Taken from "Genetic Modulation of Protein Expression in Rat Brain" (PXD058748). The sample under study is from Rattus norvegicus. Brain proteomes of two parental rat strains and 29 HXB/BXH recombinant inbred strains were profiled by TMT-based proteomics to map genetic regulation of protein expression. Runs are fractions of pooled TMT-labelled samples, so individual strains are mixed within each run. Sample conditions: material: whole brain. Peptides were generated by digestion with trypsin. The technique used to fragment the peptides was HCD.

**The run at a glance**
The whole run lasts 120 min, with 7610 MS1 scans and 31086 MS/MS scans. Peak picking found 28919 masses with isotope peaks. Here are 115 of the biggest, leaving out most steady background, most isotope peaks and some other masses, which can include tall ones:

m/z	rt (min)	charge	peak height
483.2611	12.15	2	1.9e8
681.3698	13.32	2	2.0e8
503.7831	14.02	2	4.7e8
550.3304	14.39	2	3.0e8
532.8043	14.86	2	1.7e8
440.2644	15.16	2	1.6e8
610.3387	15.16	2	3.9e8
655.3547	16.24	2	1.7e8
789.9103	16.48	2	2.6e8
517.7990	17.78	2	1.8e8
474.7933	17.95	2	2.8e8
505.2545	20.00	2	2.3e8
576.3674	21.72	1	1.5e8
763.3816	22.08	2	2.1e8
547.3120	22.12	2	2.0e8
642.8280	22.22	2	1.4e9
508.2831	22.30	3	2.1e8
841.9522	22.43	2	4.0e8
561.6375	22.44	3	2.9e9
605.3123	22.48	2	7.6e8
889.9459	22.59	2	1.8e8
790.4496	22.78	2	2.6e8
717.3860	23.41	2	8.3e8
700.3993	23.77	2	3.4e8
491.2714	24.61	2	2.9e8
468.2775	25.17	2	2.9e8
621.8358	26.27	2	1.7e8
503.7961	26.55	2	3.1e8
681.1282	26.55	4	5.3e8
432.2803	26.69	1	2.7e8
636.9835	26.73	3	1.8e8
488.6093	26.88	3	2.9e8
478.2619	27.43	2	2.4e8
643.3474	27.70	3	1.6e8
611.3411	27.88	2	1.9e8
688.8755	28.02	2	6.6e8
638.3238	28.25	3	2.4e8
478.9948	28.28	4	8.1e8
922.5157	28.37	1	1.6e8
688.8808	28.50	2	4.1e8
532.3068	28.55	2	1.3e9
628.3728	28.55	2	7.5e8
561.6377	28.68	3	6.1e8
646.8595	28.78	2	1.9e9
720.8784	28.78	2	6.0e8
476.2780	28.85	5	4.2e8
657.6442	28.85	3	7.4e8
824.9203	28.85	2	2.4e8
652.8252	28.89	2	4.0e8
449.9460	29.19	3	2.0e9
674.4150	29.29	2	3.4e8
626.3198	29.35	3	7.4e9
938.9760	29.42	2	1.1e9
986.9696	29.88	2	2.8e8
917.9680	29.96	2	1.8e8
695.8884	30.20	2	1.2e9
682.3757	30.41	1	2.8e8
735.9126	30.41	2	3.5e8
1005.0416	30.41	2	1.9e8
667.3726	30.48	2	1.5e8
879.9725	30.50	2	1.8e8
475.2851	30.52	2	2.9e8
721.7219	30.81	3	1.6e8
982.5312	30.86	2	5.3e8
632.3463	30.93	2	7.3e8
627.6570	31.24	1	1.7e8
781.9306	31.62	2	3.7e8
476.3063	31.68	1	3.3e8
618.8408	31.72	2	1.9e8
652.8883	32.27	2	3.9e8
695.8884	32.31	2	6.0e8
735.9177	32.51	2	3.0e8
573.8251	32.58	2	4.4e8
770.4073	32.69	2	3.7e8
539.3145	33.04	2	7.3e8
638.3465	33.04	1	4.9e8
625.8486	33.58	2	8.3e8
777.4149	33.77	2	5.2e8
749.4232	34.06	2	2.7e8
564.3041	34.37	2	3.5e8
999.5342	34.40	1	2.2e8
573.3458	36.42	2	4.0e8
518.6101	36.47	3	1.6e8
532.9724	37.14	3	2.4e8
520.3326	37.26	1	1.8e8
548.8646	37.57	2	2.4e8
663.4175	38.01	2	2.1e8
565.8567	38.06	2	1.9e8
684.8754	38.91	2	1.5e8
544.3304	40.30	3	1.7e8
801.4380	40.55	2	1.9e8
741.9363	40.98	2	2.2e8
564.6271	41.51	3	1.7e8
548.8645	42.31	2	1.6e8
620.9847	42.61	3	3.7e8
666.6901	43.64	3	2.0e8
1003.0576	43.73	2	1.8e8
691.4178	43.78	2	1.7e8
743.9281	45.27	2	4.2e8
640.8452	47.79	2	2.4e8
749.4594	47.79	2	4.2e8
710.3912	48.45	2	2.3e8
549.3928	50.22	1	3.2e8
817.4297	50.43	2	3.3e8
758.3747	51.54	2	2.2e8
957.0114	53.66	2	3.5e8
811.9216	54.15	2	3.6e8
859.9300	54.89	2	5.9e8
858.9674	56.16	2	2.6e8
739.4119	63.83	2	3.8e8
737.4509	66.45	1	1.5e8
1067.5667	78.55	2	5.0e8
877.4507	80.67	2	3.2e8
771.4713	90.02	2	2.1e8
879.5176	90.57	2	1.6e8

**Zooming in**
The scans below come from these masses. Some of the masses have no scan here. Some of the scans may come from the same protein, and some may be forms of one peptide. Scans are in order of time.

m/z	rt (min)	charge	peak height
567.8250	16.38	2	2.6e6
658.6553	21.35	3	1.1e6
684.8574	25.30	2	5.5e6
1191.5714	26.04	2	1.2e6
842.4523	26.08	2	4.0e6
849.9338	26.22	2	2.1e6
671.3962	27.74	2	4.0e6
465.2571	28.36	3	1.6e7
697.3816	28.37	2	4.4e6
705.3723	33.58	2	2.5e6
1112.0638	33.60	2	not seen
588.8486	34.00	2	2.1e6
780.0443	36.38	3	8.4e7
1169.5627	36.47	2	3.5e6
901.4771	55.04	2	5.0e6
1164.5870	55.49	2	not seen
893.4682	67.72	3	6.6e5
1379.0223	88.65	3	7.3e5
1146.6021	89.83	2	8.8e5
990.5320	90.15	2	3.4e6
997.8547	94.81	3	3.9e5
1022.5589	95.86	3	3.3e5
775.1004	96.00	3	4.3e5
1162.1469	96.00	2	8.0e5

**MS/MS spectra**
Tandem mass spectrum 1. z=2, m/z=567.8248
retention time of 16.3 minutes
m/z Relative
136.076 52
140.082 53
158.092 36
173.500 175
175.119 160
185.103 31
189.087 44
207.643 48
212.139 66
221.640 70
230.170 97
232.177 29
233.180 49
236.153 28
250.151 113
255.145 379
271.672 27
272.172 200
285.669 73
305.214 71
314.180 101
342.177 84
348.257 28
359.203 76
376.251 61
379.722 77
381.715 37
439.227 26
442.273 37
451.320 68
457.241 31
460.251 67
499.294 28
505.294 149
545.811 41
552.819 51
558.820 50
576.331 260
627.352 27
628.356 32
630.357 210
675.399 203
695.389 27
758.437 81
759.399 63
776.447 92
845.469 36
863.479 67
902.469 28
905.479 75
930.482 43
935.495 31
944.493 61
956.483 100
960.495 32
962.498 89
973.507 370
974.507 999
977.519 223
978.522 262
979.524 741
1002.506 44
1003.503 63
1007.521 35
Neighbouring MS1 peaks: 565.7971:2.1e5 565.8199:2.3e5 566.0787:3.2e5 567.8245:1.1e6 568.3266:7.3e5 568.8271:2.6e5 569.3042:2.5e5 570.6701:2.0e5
What each peak is: y1 at 175.119 | y2 at 272.172 | y3 at 359.203 | y6 at 630.357 | y7 at 759.399 | b1 at 376.251 | b2 at 505.294 | b3 at 576.331 | b5 at 776.447 | b6 at 863.479 | y1-NH3 at 158.092 | y2-NH3 at 255.145 | y3-NH3 at 342.177 | b5-H2O at 758.437 | b6-H2O at 845.469 | a1 at 348.257 | prec-H2O++ at 558.820 | whole tag at 305.214
Assignment: [TMTpro]-AEATVSPR
Conf.: likely, 70%
Other possibilities: [TMTpro]-AEAVTSPR (long shot, 25%)
From: Coiled-coil domain-containing protein 8 (Ccdc8, P62521), if the peptide is right

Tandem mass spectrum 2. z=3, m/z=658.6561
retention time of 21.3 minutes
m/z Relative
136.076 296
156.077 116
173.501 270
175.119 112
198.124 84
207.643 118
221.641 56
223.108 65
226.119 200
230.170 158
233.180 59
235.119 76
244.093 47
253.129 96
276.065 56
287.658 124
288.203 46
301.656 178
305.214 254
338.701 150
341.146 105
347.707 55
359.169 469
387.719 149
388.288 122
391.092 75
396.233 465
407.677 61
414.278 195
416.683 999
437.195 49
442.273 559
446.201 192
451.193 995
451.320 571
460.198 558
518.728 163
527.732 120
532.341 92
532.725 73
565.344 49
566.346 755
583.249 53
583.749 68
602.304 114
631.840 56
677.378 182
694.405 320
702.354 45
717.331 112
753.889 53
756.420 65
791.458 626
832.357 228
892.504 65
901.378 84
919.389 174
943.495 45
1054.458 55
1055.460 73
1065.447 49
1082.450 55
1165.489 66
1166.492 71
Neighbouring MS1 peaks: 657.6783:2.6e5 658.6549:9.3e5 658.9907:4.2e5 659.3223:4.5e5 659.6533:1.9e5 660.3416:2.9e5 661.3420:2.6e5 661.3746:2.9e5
What each peak is: y1 at 451.320 | y2 at 566.346 | y3 at 694.405 | y3++ at 347.707 | y4 at 791.458 | y4++ at 396.233 | y5 at 892.504 | b1 at 442.273 | b1++ at 221.641 | b2 at 602.304 | b2++ at 301.656 | b3 at 717.331 | b3++ at 359.169 | b4 at 832.357 | b4++ at 416.683 | b5 at 919.389 | b5++ at 460.198 | b6 at 1082.450 | y3-NH3 at 677.378 | y3-H2O++ at 338.701 | y4-NH3++ at 387.719 | b4-H2O++ at 407.677 | b5-H2O at 901.378 | b5-H2O++ at 451.193 | b6-H2O++ at 532.725 | b7-H2O at 1165.489 | b7-H2O++ at 583.249 | a1 at 414.278 | a6 at 1054.458 | int PQ-CO at 198.124 | int PQ at 226.119 | int QD at 244.093 | int C[Carbamidomethyl]D at 276.065 | int PQD at 341.146 | int C[Carbamidomethyl]DD at 391.092 | imm. Y at 136.076 | whole tag at 305.214 | b7-H2O++ isotope at 583.749 | b7-H2O isotope at 1166.492
Assignment: [TMTpro]-HC[Carbamidomethyl]DDSYTPQDK[TMTpro]
Conf.: near certain, 99%
From: Oxygen-dependent coproporphyrinogen-III oxidase, mitochondrial (Cpox, Q3B7D0)

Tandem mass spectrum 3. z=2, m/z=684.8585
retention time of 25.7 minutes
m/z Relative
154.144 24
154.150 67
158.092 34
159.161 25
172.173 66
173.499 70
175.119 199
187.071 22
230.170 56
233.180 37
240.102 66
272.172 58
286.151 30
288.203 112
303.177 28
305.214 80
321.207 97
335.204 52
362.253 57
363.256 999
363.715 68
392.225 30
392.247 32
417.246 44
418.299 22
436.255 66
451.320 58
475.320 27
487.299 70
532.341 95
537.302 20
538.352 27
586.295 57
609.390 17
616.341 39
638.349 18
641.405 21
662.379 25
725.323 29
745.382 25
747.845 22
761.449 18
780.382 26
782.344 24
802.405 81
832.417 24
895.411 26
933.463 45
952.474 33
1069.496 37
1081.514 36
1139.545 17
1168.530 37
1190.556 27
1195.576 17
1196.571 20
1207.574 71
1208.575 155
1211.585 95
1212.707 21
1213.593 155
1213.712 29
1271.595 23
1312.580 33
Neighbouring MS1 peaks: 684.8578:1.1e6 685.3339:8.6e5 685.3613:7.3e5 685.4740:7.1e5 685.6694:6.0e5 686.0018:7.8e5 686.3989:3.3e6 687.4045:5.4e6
What each peak is: y1 at 175.119 | y2 at 288.203 | y3 at 417.246 | y7 at 832.417 | y8 at 933.463 | b1 at 436.255 | b2 at 537.302 | b3 at 638.349 | b6 at 952.474 | b7 at 1081.514 | y1-NH3 at 158.092 | whole tag at 305.214
Assignment: [TMTpro]-MTTQGEELR
Conf.: near certain, 99%
From: Golgin subfamily A member 4 (Golga4, Q5U4E6)

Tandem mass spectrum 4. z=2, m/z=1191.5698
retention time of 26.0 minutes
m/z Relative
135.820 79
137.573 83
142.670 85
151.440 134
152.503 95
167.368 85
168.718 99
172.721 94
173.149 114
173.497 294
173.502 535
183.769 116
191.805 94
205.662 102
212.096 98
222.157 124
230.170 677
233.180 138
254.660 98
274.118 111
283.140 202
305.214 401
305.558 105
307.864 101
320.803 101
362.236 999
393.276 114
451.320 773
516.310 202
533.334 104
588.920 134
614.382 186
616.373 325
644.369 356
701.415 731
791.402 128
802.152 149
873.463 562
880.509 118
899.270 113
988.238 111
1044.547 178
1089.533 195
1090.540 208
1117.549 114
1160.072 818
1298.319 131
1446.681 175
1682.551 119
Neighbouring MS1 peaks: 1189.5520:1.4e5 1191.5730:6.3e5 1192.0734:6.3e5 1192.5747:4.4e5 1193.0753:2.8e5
What each peak is: y1 at 451.320 | y2 at 614.382 | y3 at 701.415 | y5 at 873.463 | y7 at 1089.533 | b1 at 362.236 | b3 at 516.310 | b4 at 644.369 | b5 at 791.402 | a4 at 616.373 | int PGQ at 283.140 | whole tag at 305.214 | y7 isotope at 1090.540
Assignment: [TMTpro]-GPGQM[Oxidation]TTNADTDGDSYK[TMTpro]
Conf.: near certain, 99%
From: Beta-adducin (Add2, Q05764)

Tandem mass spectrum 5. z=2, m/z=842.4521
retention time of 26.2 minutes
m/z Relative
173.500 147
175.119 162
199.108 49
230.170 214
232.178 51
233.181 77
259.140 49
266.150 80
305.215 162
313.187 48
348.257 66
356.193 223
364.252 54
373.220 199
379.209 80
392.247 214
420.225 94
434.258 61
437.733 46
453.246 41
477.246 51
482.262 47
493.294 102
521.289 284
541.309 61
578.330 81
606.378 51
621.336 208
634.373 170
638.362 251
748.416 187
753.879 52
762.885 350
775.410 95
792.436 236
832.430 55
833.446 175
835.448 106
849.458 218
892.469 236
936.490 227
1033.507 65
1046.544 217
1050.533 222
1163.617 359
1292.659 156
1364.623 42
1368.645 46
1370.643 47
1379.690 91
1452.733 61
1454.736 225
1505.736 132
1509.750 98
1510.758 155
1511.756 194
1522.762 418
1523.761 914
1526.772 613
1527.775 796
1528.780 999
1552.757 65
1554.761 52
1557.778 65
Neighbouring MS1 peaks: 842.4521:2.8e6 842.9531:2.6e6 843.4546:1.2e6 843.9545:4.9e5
What each peak is: y1 at 175.119 | y3 at 373.220 | y5 at 541.309 | y6 at 638.362 | y8 at 792.436 | y9 at 849.458 | y10 at 936.490 | y11 at 1050.533 | y12 at 1163.617 | y13 at 1292.659 | b1 at 392.247 | b2 at 521.289 | b3 at 634.373 | b4 at 748.416 | b5 at 835.448 | b6 at 892.469 | b8 at 1046.544 | y2-NH3 at 259.140 | y3-NH3 at 356.193 | y6-NH3 at 621.336 | y8-NH3 at 775.410 | y9-NH3 at 832.430 | y11-NH3 at 1033.507 | a1 at 364.252 | a2 at 493.294 | a3 at 606.378 | prec-H2O++ at 833.446 | int PT at 199.108 | int PPA at 266.150 | int PGPPA at 420.225 | whole tag at 305.215
Assignment: [TMTpro]-SELNSGPGPPAPTR
Conf.: near certain, 99%
From: Autophagy related 2A (Atg2a, A0A8I6A310)

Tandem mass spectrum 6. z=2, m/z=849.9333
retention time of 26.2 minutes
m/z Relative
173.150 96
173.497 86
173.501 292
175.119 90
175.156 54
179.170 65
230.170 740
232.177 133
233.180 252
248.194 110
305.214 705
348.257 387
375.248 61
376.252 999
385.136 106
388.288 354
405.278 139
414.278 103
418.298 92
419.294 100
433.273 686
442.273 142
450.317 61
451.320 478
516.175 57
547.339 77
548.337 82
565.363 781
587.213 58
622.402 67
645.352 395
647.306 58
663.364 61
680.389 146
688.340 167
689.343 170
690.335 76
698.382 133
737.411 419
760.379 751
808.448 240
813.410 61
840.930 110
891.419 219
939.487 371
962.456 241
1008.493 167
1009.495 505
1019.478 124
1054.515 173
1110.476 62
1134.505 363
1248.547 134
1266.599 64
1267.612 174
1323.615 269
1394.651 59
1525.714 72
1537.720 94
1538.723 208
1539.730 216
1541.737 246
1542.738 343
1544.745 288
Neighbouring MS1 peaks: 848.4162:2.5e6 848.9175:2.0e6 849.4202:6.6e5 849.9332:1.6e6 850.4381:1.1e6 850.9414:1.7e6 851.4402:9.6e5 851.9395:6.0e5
What each peak is: y1 at 451.320 | y2 at 565.363 | y3 at 680.389 | y4 at 737.411 | y5 at 808.448 | y6 at 939.487 | y7 at 1054.515 | y9 at 1266.599 | y10 at 1323.615 | b1 at 376.252 | b2 at 433.273 | b4 at 645.352 | b5 at 760.379 | b6 at 891.419 | b7 at 962.456 | b8 at 1019.478 | b9 at 1134.505 | b10 at 1248.547 | y2-NH3 at 548.337 | y3-NH3 at 663.364 | a1 at 348.257 | a2 at 405.278 | prec-H2O++ at 840.930 | int GPDD at 385.136 | int PDDMAG at 587.213 | whole tag at 305.214
Assignment: [TMTpro]-AGPDDMAGDNK[TMTpro]
Conf.: near certain, 99%
From: Centrosomal protein of 97 kDa (Cep97, D4AC95)

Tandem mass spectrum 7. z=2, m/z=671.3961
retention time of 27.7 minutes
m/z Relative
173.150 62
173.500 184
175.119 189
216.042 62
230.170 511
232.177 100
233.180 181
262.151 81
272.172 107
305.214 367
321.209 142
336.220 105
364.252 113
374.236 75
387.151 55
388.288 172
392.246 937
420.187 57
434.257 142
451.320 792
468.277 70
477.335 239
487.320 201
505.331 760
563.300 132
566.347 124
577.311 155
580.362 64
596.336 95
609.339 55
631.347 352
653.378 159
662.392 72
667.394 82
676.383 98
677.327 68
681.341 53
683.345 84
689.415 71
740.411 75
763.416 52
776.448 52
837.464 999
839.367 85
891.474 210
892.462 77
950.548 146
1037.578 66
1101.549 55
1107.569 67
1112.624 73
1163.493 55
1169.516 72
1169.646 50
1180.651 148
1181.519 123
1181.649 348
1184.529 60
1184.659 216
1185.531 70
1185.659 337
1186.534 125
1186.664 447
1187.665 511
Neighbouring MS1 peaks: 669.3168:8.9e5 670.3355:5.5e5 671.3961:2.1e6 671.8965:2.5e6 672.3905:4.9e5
What each peak is: y1 at 451.320 | y2 at 566.347 | y3 at 653.378 | y4 at 740.411 | y5 at 837.464 | y6 at 950.548 | b1 at 392.246 | b2 at 505.331 | b4 at 689.415 | b5 at 776.448 | b6 at 891.474 | b2-H2O at 487.320 | a1 at 364.252 | a2 at 477.335 | prec-H2O++ at 662.392 | int PSSD at 387.151 | whole tag at 305.214
Assignment: [TMTpro]-SLPSSDK[TMTpro]
Conf.: near certain, 99%
From: Isoform 3 of Electrogenic sodium bicarbonate cotransporter 1 (Slc4a4, Q9JI66-3) (or a close relative)

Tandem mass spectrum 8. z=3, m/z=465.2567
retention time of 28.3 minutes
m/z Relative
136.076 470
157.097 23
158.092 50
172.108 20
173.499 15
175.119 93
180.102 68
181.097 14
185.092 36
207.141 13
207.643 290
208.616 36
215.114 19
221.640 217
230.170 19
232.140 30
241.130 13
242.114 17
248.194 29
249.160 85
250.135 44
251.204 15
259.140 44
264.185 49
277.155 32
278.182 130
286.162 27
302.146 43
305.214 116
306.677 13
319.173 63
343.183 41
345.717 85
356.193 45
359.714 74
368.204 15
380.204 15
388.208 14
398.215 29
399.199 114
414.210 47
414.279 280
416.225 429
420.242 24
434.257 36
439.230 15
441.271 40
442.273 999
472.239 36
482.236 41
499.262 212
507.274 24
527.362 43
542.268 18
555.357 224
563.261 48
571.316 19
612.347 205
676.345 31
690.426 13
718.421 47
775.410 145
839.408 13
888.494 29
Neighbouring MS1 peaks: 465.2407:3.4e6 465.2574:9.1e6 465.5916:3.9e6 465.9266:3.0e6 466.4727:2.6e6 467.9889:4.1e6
What each peak is: y1 at 175.119 | y2 at 232.140 | y3 at 319.173 | y4 at 416.225 | y4++ at 208.616 | y5 at 563.261 | y6 at 676.345 | y7 at 839.408 | b1 at 442.273 | b1++ at 221.640 | b2 at 555.357 | b2++ at 278.182 | b3 at 718.421 | b3++ at 359.714 | y1-NH3 at 158.092 | y2-NH3 at 215.114 | y3-NH3 at 302.146 | y4-H2O at 398.215 | y4-NH3 at 399.199 | y5-CH4SO at 499.262 | y6-CH4SO at 612.347 | y7-CH4SO at 775.410 | y8-CH4SO at 888.494 | a1 at 414.279 | a2 at 527.362 | a3 at 690.426 | int PS-CO at 157.097 | int PS at 185.092 | int PSG at 242.114 | int IY-CO at 249.160 | int IY at 277.155 | imm. Y at 136.076 | whole tag at 305.214
Assignment: [TMTpro]-HIYLM[Oxidation]PSGR
Conf.: near certain, 99%
From: Aspartate aminotransferase, cytoplasmic (Got1, P13221)

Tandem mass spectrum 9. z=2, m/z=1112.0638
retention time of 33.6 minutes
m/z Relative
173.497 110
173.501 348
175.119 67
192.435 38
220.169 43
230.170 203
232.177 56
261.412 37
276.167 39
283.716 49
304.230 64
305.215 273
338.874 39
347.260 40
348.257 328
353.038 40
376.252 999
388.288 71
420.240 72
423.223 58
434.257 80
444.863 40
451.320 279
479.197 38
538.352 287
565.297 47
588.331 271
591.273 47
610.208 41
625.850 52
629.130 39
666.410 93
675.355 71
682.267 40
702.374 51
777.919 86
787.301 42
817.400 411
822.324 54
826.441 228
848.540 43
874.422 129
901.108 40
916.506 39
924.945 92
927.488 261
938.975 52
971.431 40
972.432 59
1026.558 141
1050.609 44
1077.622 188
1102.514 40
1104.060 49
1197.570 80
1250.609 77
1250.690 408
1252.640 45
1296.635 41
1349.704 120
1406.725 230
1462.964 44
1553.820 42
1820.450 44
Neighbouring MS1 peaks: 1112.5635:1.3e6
What each peak is: y1 at 451.320 | y2 at 538.352 | y3 at 666.410 | y4 at 826.441 | y5 at 927.488 | y6 at 1026.558 | y8 at 1252.640 | y9 at 1349.704 | y9++ at 675.355 | y10 at 1406.725 | b1 at 376.252 | b3 at 588.331 | b5 at 702.374 | b6 at 817.400 | b7 at 874.422 | b10 at 1197.570 | b11 at 1296.635 | a1 at 348.257 | int PPEV at 423.223 | whole tag at 305.215
Assignment: [TMTpro]-APDGGDGPPEVTC[Carbamidomethyl]QSK[TMTpro]
Conf.: near certain, 99%
From: Serine/threonine-protein kinase LMTK2 (Lmtk2, D3ZBH5)

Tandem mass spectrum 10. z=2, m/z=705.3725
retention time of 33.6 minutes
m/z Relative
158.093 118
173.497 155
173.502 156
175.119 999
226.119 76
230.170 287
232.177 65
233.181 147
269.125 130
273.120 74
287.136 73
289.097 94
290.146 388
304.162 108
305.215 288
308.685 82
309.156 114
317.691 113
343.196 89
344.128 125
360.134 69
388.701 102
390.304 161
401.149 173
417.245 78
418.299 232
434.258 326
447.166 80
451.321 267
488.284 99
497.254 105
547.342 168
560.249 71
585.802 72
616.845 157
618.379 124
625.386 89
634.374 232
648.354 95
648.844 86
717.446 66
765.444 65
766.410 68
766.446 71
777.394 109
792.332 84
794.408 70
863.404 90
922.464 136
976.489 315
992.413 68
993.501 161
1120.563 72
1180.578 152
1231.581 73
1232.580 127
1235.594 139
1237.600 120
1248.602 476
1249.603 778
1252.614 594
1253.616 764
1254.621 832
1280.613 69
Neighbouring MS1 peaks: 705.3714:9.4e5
What each peak is: y1 at 175.119 | y2 at 304.162 | y3 at 417.245 | y4 at 488.284 | y7 at 863.404 | y8 at 976.489 | b1 at 434.258 | b2 at 547.342 | b3 at 634.374 | b4 at 794.408 | b5 at 922.464 | b6 at 993.501 | y1-NH3 at 158.093 | y2-NH3 at 287.136 | a4 at 766.410 | int C[Carbamidomethyl]QA at 360.134 | int SC[Carbamidomethyl]QA at 447.166 | whole tag at 305.215
Assignment: [TMTpro]-ELSC[Carbamidomethyl]QALER
Conf.: near certain, 99%
From: Golgin subfamily A member 4 (Golga4, Q5U4E6)

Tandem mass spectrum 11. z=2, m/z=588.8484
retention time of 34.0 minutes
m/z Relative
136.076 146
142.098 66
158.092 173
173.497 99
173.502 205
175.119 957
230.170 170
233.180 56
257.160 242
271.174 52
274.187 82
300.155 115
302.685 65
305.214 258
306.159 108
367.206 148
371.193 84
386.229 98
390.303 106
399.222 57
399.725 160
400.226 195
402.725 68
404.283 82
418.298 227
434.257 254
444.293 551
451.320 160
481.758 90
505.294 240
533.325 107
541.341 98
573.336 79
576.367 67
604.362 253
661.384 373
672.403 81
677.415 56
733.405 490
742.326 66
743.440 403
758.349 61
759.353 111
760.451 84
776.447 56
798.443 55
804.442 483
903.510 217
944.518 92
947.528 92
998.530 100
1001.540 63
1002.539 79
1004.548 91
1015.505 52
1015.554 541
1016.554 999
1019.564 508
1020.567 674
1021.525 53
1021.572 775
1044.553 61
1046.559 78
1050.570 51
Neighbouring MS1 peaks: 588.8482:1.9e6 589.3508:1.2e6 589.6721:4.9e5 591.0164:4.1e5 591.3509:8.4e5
What each peak is: y1 at 175.119 | y2 at 274.187 | y4 at 444.293 | y5 at 573.336 | y6 at 672.403 | y7 at 743.440 | b1 at 434.257 | b2 at 505.294 | b3 at 604.362 | b4 at 733.405 | b5 at 804.442 | b6 at 903.510 | y1-NH3 at 158.092 | y2-NH3 at 257.160 | a3 at 576.367 | a5 at 776.447 | int AVE at 300.155 | int AVEA at 371.193 | int VEAV at 399.222 | whole tag at 305.214
Assignment: [TMTpro]-EAVEAVVR
Conf.: near certain, 99%
From: LIX1-like protein (Lix1l, Q5PQQ7)

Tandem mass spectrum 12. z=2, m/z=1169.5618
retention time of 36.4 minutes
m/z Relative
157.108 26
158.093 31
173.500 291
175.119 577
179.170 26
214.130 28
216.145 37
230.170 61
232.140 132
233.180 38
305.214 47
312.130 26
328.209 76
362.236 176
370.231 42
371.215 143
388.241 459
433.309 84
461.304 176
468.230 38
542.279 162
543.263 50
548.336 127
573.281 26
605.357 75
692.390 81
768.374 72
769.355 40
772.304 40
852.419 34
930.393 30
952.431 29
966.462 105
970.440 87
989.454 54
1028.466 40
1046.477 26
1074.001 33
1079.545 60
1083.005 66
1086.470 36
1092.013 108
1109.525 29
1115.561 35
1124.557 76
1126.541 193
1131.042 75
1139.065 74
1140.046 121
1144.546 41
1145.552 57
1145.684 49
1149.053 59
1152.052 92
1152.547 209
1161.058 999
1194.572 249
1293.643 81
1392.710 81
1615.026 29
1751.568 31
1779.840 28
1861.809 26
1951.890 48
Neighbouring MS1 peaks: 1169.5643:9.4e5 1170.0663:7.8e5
What each peak is: y1 at 175.119 | y3 at 388.241 | y10 at 1144.546 | b1 at 362.236 | b2 at 461.304 | b3 at 548.336 | b4 at 605.357 | b5 at 692.390 | b6 at 852.419 | b7 at 966.462 | b8 at 1079.545 | b9 at 1194.572 | b10 at 1293.643 | b11 at 1392.710 | y1-H2O at 157.108 | y1-NH3 at 158.093 | y3-H2O at 370.231 | y3-NH3 at 371.215 | y5-H2O at 542.279 | y5-NH3 at 543.263 | y7-H2O at 768.374 | y7-NH3 at 769.355 | y9-NH3 at 1028.466 | y10-H2O at 1126.541 | b18-NH3++ at 1074.001 | a2 at 433.309 | prec-NH3++ at 1161.058 | int GR at 214.130 | whole tag at 305.214 | y10 isotope at 1145.552
Assignment: [TMTpro]-GVSGSC[Carbamidomethyl]NIDVVC[Carbamidomethyl]PEGDGRR
Conf.: near certain, 99%
From: Protease 1 (P15636, Achromobacter lyticus), a common contaminant

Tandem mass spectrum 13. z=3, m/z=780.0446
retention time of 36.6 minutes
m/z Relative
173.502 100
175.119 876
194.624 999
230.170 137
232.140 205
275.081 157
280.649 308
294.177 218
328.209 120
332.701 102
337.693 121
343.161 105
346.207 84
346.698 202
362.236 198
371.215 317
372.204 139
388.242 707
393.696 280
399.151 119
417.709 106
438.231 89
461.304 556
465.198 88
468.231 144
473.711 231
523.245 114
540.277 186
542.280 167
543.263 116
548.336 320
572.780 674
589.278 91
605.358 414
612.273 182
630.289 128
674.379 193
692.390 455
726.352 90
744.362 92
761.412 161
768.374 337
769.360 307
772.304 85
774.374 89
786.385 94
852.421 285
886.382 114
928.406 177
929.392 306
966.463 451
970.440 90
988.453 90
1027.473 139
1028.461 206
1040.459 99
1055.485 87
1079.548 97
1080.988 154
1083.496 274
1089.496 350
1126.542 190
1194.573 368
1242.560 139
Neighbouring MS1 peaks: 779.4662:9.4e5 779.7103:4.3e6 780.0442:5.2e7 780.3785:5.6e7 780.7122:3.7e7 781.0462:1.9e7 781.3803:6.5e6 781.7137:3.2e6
Same neutral mass as scan 12, at another charge and at about the same time. The peaks in common include scan 12's b4, b5, b6, b7, b8, b9, y1 and y3.
What each peak is: y1 at 175.119 | y3 at 388.242 | y3++ at 194.624 | y5++ at 280.649 | y7 at 786.385 | y7++ at 393.696 | y8++ at 473.711 | y9++ at 523.245 | y10++ at 572.780 | y11++ at 630.289 | b1 at 362.236 | b2 at 461.304 | b3 at 548.336 | b4 at 605.358 | b5 at 692.390 | b6 at 852.421 | b7 at 966.463 | b8 at 1079.548 | b9 at 1194.573 | y3-NH3 at 371.215 | y5-H2O at 542.280 | y5-NH3 at 543.263 | y7-H2O at 768.374 | y7-NH3 at 769.360 | y8-H2O at 928.406 | y8-NH3 at 929.392 | y8-NH3++ at 465.198 | y9-H2O at 1027.473 | y9-NH3 at 1028.461 | y10-H2O at 1126.542 | y11-NH3 at 1242.560 | b5-H2O at 674.379 | prec-NH3+++ at 774.374 | int C[Carbamidomethyl]N at 275.081 | int NID at 343.161 | int PEGD at 399.151 | int PEGDGR at 612.273
Assignment: [TMTpro]-GVSGSC[Carbamidomethyl]NIDVVC[Carbamidomethyl]PEGDGRR
Conf.: near certain, 99%
From: Protease 1 (P15636, Achromobacter lyticus), a common contaminant

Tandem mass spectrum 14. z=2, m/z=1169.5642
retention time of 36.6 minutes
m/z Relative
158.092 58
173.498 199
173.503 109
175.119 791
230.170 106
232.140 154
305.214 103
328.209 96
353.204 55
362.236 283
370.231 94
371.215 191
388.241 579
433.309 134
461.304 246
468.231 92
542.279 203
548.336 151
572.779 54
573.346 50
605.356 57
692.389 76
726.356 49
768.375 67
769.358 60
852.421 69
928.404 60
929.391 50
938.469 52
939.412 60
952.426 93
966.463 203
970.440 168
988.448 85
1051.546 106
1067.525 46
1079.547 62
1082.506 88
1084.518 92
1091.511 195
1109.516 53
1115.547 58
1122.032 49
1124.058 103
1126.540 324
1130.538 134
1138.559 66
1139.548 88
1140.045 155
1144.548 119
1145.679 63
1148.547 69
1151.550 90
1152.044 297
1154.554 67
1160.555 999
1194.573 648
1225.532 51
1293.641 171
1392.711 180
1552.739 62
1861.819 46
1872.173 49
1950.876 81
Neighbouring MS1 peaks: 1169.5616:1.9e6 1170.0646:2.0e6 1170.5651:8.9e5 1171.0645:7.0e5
Same neutral mass as scan 13, in a different charge state and at about the same time. Shared peaks include that scan's b5, b6, b7, b8, b9, y1, y3 and y10++.
What each peak is: y1 at 175.119 | y3 at 388.241 | y10 at 1144.548 | y10++ at 572.779 | y17++ at 939.412 | b1 at 362.236 | b2 at 461.304 | b3 at 548.336 | b4 at 605.356 | b5 at 692.389 | b6 at 852.421 | b7 at 966.463 | b8 at 1079.547 | b9 at 1194.573 | b10 at 1293.641 | b11 at 1392.711 | b12 at 1552.739 | b16 at 1950.876 | b18++ at 1082.506 | y1-NH3 at 158.092 | y3-H2O at 370.231 | y3-NH3 at 371.215 | y5-H2O at 542.279 | y7-H2O at 768.375 | y7-NH3 at 769.358 | y8-H2O at 928.404 | y8-NH3 at 929.391 | y10-H2O at 1126.540 | a2 at 433.309 | a7 at 938.469 | a8 at 1051.546 | prec-H2O++ at 1160.555 | whole tag at 305.214
Assignment: [TMTpro]-GVSGSC[Carbamidomethyl]NIDVVC[Carbamidomethyl]PEGDGRR
Conf.: near certain, 99%
From: Protease 1 (P15636, Achromobacter lyticus), a common contaminant

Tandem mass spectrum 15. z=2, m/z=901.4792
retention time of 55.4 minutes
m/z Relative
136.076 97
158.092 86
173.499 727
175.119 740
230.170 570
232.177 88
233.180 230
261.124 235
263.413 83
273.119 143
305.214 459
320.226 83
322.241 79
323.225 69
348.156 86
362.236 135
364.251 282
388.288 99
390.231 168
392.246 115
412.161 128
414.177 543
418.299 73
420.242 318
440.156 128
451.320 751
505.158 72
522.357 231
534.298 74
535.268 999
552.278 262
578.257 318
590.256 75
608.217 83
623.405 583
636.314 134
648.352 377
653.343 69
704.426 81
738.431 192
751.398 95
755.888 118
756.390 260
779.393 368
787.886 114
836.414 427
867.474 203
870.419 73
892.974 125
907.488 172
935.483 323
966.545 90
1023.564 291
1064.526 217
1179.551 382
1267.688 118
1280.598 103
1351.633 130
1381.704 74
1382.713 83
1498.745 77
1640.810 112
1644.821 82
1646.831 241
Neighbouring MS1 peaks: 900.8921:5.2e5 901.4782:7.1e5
What each peak is: y1 at 451.320 | y2 at 522.357 | y3 at 623.405 | y4 at 738.431 | y5 at 867.474 | y6 at 966.545 | y7 at 1023.564 | y9 at 1267.688 | y10 at 1382.713 | b1 at 420.242 | b2 at 535.268 | b3 at 648.352 | b4 at 779.393 | b5 at 836.414 | b6 at 935.483 | b7 at 1064.526 | b8 at 1179.551 | b9 at 1280.598 | b10 at 1351.633 | a1 at 392.246 | a4 at 751.398 | a6 at 907.488 | whole tag at 305.214
Assignment: [TMTpro]-DDLMGVEDTAK[TMTpro]
Conf.: near certain, 99%
From: Vacuolar protein sorting-associated protein 52 homolog (Vps52, O55166)

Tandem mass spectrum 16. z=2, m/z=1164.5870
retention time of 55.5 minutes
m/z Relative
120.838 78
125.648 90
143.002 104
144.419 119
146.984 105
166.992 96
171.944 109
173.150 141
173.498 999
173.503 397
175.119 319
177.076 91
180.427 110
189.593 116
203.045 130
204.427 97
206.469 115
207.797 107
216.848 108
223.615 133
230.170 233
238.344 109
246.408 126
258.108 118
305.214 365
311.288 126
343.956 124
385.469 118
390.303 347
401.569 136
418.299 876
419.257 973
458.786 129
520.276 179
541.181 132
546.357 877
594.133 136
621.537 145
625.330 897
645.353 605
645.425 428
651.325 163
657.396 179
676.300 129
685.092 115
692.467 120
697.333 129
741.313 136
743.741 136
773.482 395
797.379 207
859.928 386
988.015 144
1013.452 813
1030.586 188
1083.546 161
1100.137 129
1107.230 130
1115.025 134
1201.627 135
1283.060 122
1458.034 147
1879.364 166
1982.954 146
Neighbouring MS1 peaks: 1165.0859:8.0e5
What each peak is: y1 at 175.119 | y5 at 625.330 | y7 at 797.379 | y9 at 1013.452 | b1 at 418.299 | b2 at 546.357 | b3 at 645.425 | b4 at 773.482 | b6 at 1030.586 | a1 at 390.303 | whole tag at 305.214
Assignment: [TMTpro]-LQVQEQAVDSEGDSSLYR
Conf.: near certain, 99%
From: Endosomal/lysosomal proton channel TMEM175 (Tmem175, Q6AY05)

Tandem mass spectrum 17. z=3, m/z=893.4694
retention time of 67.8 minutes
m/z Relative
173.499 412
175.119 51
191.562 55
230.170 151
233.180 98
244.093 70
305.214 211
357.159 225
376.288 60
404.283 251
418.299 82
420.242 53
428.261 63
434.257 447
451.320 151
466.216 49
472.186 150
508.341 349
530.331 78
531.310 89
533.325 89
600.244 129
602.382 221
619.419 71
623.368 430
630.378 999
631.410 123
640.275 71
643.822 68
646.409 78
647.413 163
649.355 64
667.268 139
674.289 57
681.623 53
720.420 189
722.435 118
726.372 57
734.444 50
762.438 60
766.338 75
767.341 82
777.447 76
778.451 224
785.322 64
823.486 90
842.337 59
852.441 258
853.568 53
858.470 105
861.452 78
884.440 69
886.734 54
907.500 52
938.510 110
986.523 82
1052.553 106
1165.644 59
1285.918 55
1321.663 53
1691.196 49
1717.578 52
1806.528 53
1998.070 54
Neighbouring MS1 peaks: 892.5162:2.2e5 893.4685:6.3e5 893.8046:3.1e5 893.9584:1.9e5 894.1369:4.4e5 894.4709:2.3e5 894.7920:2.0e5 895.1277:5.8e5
What each peak is: y1 at 451.320 | y2 at 508.341 | y3 at 623.368 | y4 at 722.435 | y5 at 823.486 | y6 at 938.510 | y7 at 1052.553 | y8 at 1165.644 | b1 at 434.257 | b2 at 531.310 | b3 at 630.378 | b5 at 858.470 | b6 at 986.523 | a3 at 602.382 | int QD at 244.093 | int PMQ at 357.159 | int PMQD at 472.186 | int PMQDQ at 600.244 | whole tag at 305.214
Assignment: [TMTpro]-EPVPMQDQGQVLNDTVDGK[TMTpro]
Conf.: near certain, 99%
From: Ras GTPase-activating protein 1 (Rasa1, P50904)

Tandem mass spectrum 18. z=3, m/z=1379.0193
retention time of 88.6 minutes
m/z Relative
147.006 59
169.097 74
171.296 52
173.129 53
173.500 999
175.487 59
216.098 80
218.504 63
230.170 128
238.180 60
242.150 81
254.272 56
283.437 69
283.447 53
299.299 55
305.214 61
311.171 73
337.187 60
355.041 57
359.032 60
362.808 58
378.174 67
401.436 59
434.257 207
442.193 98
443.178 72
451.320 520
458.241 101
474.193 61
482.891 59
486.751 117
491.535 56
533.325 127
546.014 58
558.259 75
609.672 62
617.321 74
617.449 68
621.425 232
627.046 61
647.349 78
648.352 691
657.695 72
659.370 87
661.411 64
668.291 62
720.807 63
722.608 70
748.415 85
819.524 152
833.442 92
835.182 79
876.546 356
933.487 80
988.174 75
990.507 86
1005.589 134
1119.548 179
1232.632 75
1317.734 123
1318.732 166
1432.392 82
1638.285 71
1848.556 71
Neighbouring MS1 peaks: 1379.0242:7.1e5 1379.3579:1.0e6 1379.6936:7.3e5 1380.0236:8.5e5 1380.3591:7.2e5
What each peak is: y1 at 451.320 | y3 at 621.425 | y5 at 819.524 | y6 at 876.546 | y7 at 1005.589 | y10 at 1317.734 | y10++ at 659.370 | b1 at 434.257 | b2 at 533.325 | b3 at 648.352 | b6 at 933.487 | b7 at 990.507 | b8 at 1119.548 | b9 at 1232.632 | int QS at 216.098 | int LQ at 242.150 | int PSQE at 442.193 | int PESE at 443.178 | whole tag at 305.214 | y10 isotope at 1318.732
Assignment: [TMTpro]-EVDPSTGELQSLQMPESEGPSSLDPSQEGPTGLK[TMTpro]
Conf.: very likely, 90%
From: Sequestosome-1 (Sqstm1, O08623)

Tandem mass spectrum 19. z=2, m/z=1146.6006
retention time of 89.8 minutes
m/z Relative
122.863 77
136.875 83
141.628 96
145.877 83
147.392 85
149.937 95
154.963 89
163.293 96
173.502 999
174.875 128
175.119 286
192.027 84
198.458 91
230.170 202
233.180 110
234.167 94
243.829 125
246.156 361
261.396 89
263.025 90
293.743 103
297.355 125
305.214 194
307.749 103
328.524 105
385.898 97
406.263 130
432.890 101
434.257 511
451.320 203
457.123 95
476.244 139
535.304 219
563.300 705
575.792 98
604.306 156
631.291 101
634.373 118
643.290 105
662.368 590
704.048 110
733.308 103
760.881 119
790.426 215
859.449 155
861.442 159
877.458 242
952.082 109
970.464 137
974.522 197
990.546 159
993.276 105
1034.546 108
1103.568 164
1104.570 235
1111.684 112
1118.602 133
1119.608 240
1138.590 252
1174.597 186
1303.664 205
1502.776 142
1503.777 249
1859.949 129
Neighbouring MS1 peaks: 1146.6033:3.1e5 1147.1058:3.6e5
What each peak is: y1 at 175.119 | y2 at 246.156 | y4 at 476.244 | y5 at 604.306 | y8 at 861.442 | y9 at 974.522 | y10 at 1103.568 | y11 at 1174.597 | y14 at 1502.776 | b1 at 434.257 | b2 at 563.300 | b3 at 662.368 | b4 at 790.426 | b5 at 877.458 | b6 at 990.546 | b7 at 1118.602 | b5-H2O at 859.449 | a1 at 406.263 | a2 at 535.304 | a3 at 634.373 | whole tag at 305.214 | y14 isotope at 1503.777
Assignment: [TMTpro]-EEVQSLQAELSAVQTEAR
Conf.: near certain, 99%
From: Ccdc186 (Ccdc186, A0ABZ3NNW6)

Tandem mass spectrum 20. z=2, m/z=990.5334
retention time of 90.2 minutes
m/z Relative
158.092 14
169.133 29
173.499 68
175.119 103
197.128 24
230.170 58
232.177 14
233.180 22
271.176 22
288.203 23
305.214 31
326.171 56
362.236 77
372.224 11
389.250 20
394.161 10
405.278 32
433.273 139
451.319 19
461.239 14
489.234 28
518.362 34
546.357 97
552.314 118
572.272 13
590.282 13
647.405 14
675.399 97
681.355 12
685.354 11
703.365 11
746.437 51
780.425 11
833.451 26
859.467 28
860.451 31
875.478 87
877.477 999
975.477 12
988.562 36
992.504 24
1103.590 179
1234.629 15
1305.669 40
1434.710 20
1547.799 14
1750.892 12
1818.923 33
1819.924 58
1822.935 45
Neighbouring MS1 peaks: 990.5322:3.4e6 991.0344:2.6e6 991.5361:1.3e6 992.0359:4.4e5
What each peak is: y1 at 175.119 | y2 at 288.203 | y3 at 389.250 | y4 at 552.314 | y5 at 681.355 | y6 at 780.425 | y7 at 877.477 | y8 at 992.504 | y10 at 1234.629 | y11 at 1305.669 | y12 at 1434.710 | y13 at 1547.799 | b1 at 362.236 | b2 at 433.273 | b3 at 546.357 | b4 at 675.399 | b5 at 746.437 | b6 at 875.478 | b7 at 988.562 | b8 at 1103.590 | y1-NH3 at 158.092 | y2-NH3 at 271.176 | y3-NH3 at 372.224 | y7-H2O at 859.467 | y7-NH3 at 860.451 | y8-NH3 at 975.477 | a2 at 405.278 | a3 at 518.362 | a4 at 647.405 | int PV-CO at 169.133 | int PV at 197.128 | int LDP at 326.171 | int EYT at 394.161 | int PVEY at 489.234 | int PVEYT at 590.282 | int PVEYTL at 703.365 | whole tag at 305.214
Assignment: [TMTpro]-GAIEAELDPVEYTLR
Conf.: near certain, 99%
From: Ribonuclease P protein subunit p20 (Pop7, D3ZQJ2)

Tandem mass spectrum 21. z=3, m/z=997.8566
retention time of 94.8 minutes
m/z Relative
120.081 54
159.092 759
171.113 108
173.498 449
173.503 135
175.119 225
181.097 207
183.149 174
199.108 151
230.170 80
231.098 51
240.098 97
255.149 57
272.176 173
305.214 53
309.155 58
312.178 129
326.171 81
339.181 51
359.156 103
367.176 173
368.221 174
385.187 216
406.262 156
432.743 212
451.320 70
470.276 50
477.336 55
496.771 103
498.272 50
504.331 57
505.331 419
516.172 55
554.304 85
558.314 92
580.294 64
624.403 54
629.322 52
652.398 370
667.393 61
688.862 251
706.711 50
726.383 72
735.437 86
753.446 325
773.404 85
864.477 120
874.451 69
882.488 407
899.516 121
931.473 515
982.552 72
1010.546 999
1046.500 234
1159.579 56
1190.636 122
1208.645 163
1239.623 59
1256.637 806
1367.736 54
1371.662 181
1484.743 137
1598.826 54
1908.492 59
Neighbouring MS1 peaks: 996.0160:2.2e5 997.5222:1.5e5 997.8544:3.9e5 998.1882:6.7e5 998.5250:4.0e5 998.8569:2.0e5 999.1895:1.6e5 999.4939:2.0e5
What each peak is: y1 at 175.119 | y2 at 312.178 | y4 at 558.314 | y6 at 773.404 | y7 at 874.451 | y8 at 931.473 | y9 at 1046.500 | y10 at 1159.579 | y10++ at 580.294 | y11 at 1256.637 | y12 at 1371.662 | y13 at 1484.743 | b1 at 406.262 | b2 at 505.331 | b3 at 652.398 | b4 at 753.446 | b5 at 882.488 | b6 at 1010.546 | b8 at 1208.645 | b4-H2O at 735.437 | b5-H2O at 864.477 | b8-H2O at 1190.636 | a2 at 477.336 | a3 at 624.403 | a6 at 982.552 | int PT-CO at 171.113 | int PT-H2O at 181.097 | int PT at 199.108 | int TE at 231.098 | int IDP at 326.171 | int TEQ at 359.156 | int PTW-H2O at 367.176 | int PTW at 385.187 | int PTWI at 498.272 | int PTWIID at 726.383 | imm. F at 120.081 | imm. W at 159.092 | whole tag at 305.214
Assignment: [TMTpro]-TVFTEQPTWIIDPIDGTTNFVHR
Conf.: near certain, 99%
From: Inositol monophosphatase 1 (Impa1, P97697)

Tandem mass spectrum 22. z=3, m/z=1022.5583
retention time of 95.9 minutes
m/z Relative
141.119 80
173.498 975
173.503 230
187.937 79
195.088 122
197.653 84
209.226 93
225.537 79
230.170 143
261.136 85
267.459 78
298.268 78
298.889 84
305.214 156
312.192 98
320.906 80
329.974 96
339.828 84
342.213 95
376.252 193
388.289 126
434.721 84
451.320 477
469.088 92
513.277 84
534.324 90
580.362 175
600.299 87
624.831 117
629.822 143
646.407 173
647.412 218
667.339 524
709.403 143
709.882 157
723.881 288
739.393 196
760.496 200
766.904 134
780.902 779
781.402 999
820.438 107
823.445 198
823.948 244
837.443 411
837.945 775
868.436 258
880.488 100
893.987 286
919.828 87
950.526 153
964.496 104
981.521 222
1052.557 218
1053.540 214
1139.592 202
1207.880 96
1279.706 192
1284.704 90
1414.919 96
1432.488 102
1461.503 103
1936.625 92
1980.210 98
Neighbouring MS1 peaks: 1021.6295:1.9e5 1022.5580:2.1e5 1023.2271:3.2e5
What each peak is: y1 at 451.320 | y2 at 580.362 | y3 at 709.403 | y6 at 1053.540 | y8 at 1279.706 | b1 at 376.252 | b4 at 739.393 | b5 at 868.436 | b6 at 981.521 | b7 at 1052.557 | b8 at 1139.592 | b10++ at 667.339 | b11++ at 723.881 | b12++ at 780.902 | b13++ at 837.443 | b14++ at 893.987 | b15++ at 950.526 | y4-H2O at 820.438 | b9-H2O++ at 629.822 | int HG at 195.088 | whole tag at 305.214 | b12++ isotope at 781.402 | b13++ isotope at 837.945
Assignment: [TMTpro]-AYAEELASHGLNIILISQEEEK[TMTpro]
Conf.: near certain, 99%
From: Inactive hydroxysteroid dehydrogenase-like protein 1 (Hsdl1, Q4V8B7)

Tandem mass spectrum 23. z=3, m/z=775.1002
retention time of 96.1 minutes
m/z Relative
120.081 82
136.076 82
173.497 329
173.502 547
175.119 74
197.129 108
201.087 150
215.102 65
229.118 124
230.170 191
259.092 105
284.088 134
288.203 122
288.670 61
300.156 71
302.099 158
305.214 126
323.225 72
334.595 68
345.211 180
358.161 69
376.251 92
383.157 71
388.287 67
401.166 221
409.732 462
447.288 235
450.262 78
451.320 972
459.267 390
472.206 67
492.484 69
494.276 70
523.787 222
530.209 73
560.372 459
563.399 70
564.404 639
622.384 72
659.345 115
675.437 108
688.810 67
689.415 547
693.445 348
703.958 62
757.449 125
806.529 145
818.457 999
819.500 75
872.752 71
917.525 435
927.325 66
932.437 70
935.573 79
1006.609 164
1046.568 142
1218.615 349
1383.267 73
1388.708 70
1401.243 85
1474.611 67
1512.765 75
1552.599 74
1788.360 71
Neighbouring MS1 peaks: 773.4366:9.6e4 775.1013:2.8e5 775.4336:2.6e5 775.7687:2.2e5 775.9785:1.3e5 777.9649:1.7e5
What each peak is: y1 at 451.320 | y2 at 564.404 | y3 at 693.445 | y4 at 806.529 | y5 at 935.573 | y6 at 1006.609 | b1 at 376.251 | b2 at 447.288 | b3 at 560.372 | b4 at 689.415 | b5 at 818.457 | b6 at 917.525 | b7 at 1046.568 | b9 at 1218.615 | y3-H2O at 675.437 | int AE at 201.087 | int DV at 215.102 | int EV at 229.118 | int EE at 259.092 | int EGD-H2O at 284.088 | int VAE at 300.156 | int EGD at 302.099 | int EEV at 358.161 | int VEGD at 401.166 | whole tag at 305.214
Assignment: [TMTpro]-AALEEVEGDVAELELK[TMTpro]
Conf.: near certain, 99%
From: Arf-GAP with coiled-coil, ANK repeat and PH domain-containing protein 2 (Acap2, Q5FVC7)

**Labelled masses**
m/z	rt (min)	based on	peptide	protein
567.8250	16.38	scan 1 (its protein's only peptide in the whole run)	[TMTpro]-AEATVSPR (uncertain)	Ccdc8, if the peptide is right (rests on one peptide)
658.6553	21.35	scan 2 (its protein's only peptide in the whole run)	[TMTpro]-HC[Carbamidomethyl]DDSYTPQDK[TMTpro]	Cpox (rests on one peptide)
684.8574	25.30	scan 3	[TMTpro]-MTTQGEELR	Golga4
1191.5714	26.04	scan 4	[TMTpro]-GPGQM[Oxidation]TTNADTDGDSYK[TMTpro]	Add2
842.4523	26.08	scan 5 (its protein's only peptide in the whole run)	[TMTpro]-SELNSGPGPPAPTR	Atg2a (rests on one peptide)
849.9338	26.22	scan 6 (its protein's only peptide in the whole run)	[TMTpro]-AGPDDMAGDNK[TMTpro]	Cep97 (rests on one peptide)
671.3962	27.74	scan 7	[TMTpro]-SLPSSDK[TMTpro]	Slc4a4 (or a close relative)
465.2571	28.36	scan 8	[TMTpro]-HIYLM[Oxidation]PSGR	Got1
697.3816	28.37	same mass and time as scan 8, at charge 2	[TMTpro]-HIYLM[Oxidation]PSGR	Got1
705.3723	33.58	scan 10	[TMTpro]-ELSC[Carbamidomethyl]QALER	Golga4
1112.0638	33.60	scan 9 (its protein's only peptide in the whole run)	[TMTpro]-APDGGDGPPEVTC[Carbamidomethyl]QSK[TMTpro]	Lmtk2 (rests on one peptide)
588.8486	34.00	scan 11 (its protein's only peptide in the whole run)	[TMTpro]-EAVEAVVR	Lix1l (rests on one peptide)
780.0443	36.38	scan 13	[TMTpro]-GVSGSC[Carbamidomethyl]NIDVVC[Carbamidomethyl]PEGDGRR	Protease 1 (P15636) of Achromobacter lyticus, a contaminant
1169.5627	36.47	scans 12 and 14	[TMTpro]-GVSGSC[Carbamidomethyl]NIDVVC[Carbamidomethyl]PEGDGRR	Protease 1 (P15636) of Achromobacter lyticus, a contaminant
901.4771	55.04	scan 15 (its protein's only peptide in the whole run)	[TMTpro]-DDLMGVEDTAK[TMTpro]	Vps52 (rests on one peptide)
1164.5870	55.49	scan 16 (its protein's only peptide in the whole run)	[TMTpro]-LQVQEQAVDSEGDSSLYR	Tmem175 (rests on one peptide)
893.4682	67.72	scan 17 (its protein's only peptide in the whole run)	[TMTpro]-EPVPMQDQGQVLNDTVDGK[TMTpro]	Rasa1 (rests on one peptide)
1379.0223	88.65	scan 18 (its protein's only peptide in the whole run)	[TMTpro]-EVDPSTGELQSLQMPESEGPSSLDPSQEGPTGLK[TMTpro]	Sqstm1 (rests on one peptide)
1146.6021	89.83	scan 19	[TMTpro]-EEVQSLQAELSAVQTEAR	Ccdc186
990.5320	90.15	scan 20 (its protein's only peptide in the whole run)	[TMTpro]-GAIEAELDPVEYTLR	Pop7 (rests on one peptide)
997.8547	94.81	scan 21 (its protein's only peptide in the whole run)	[TMTpro]-TVFTEQPTWIIDPIDGTTNFVHR	Impa1 (rests on one peptide)
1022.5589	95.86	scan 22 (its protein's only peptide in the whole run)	[TMTpro]-AYAEELASHGLNIILISQEEEK[TMTpro]	Hsdl1 (rests on one peptide)
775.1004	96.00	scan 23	[TMTpro]-AALEEVEGDVAELELK[TMTpro]	Acap2
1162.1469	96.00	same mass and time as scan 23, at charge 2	[TMTpro]-AALEEVEGDVAELELK[TMTpro]	Acap2

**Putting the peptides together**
- Scans 3 and 10: 2 peptides of Golgin subfamily A member 4 (Golga4, Q5U4E6). These scans cover residues 441-449 and 1877-1885 of its 2259 residues.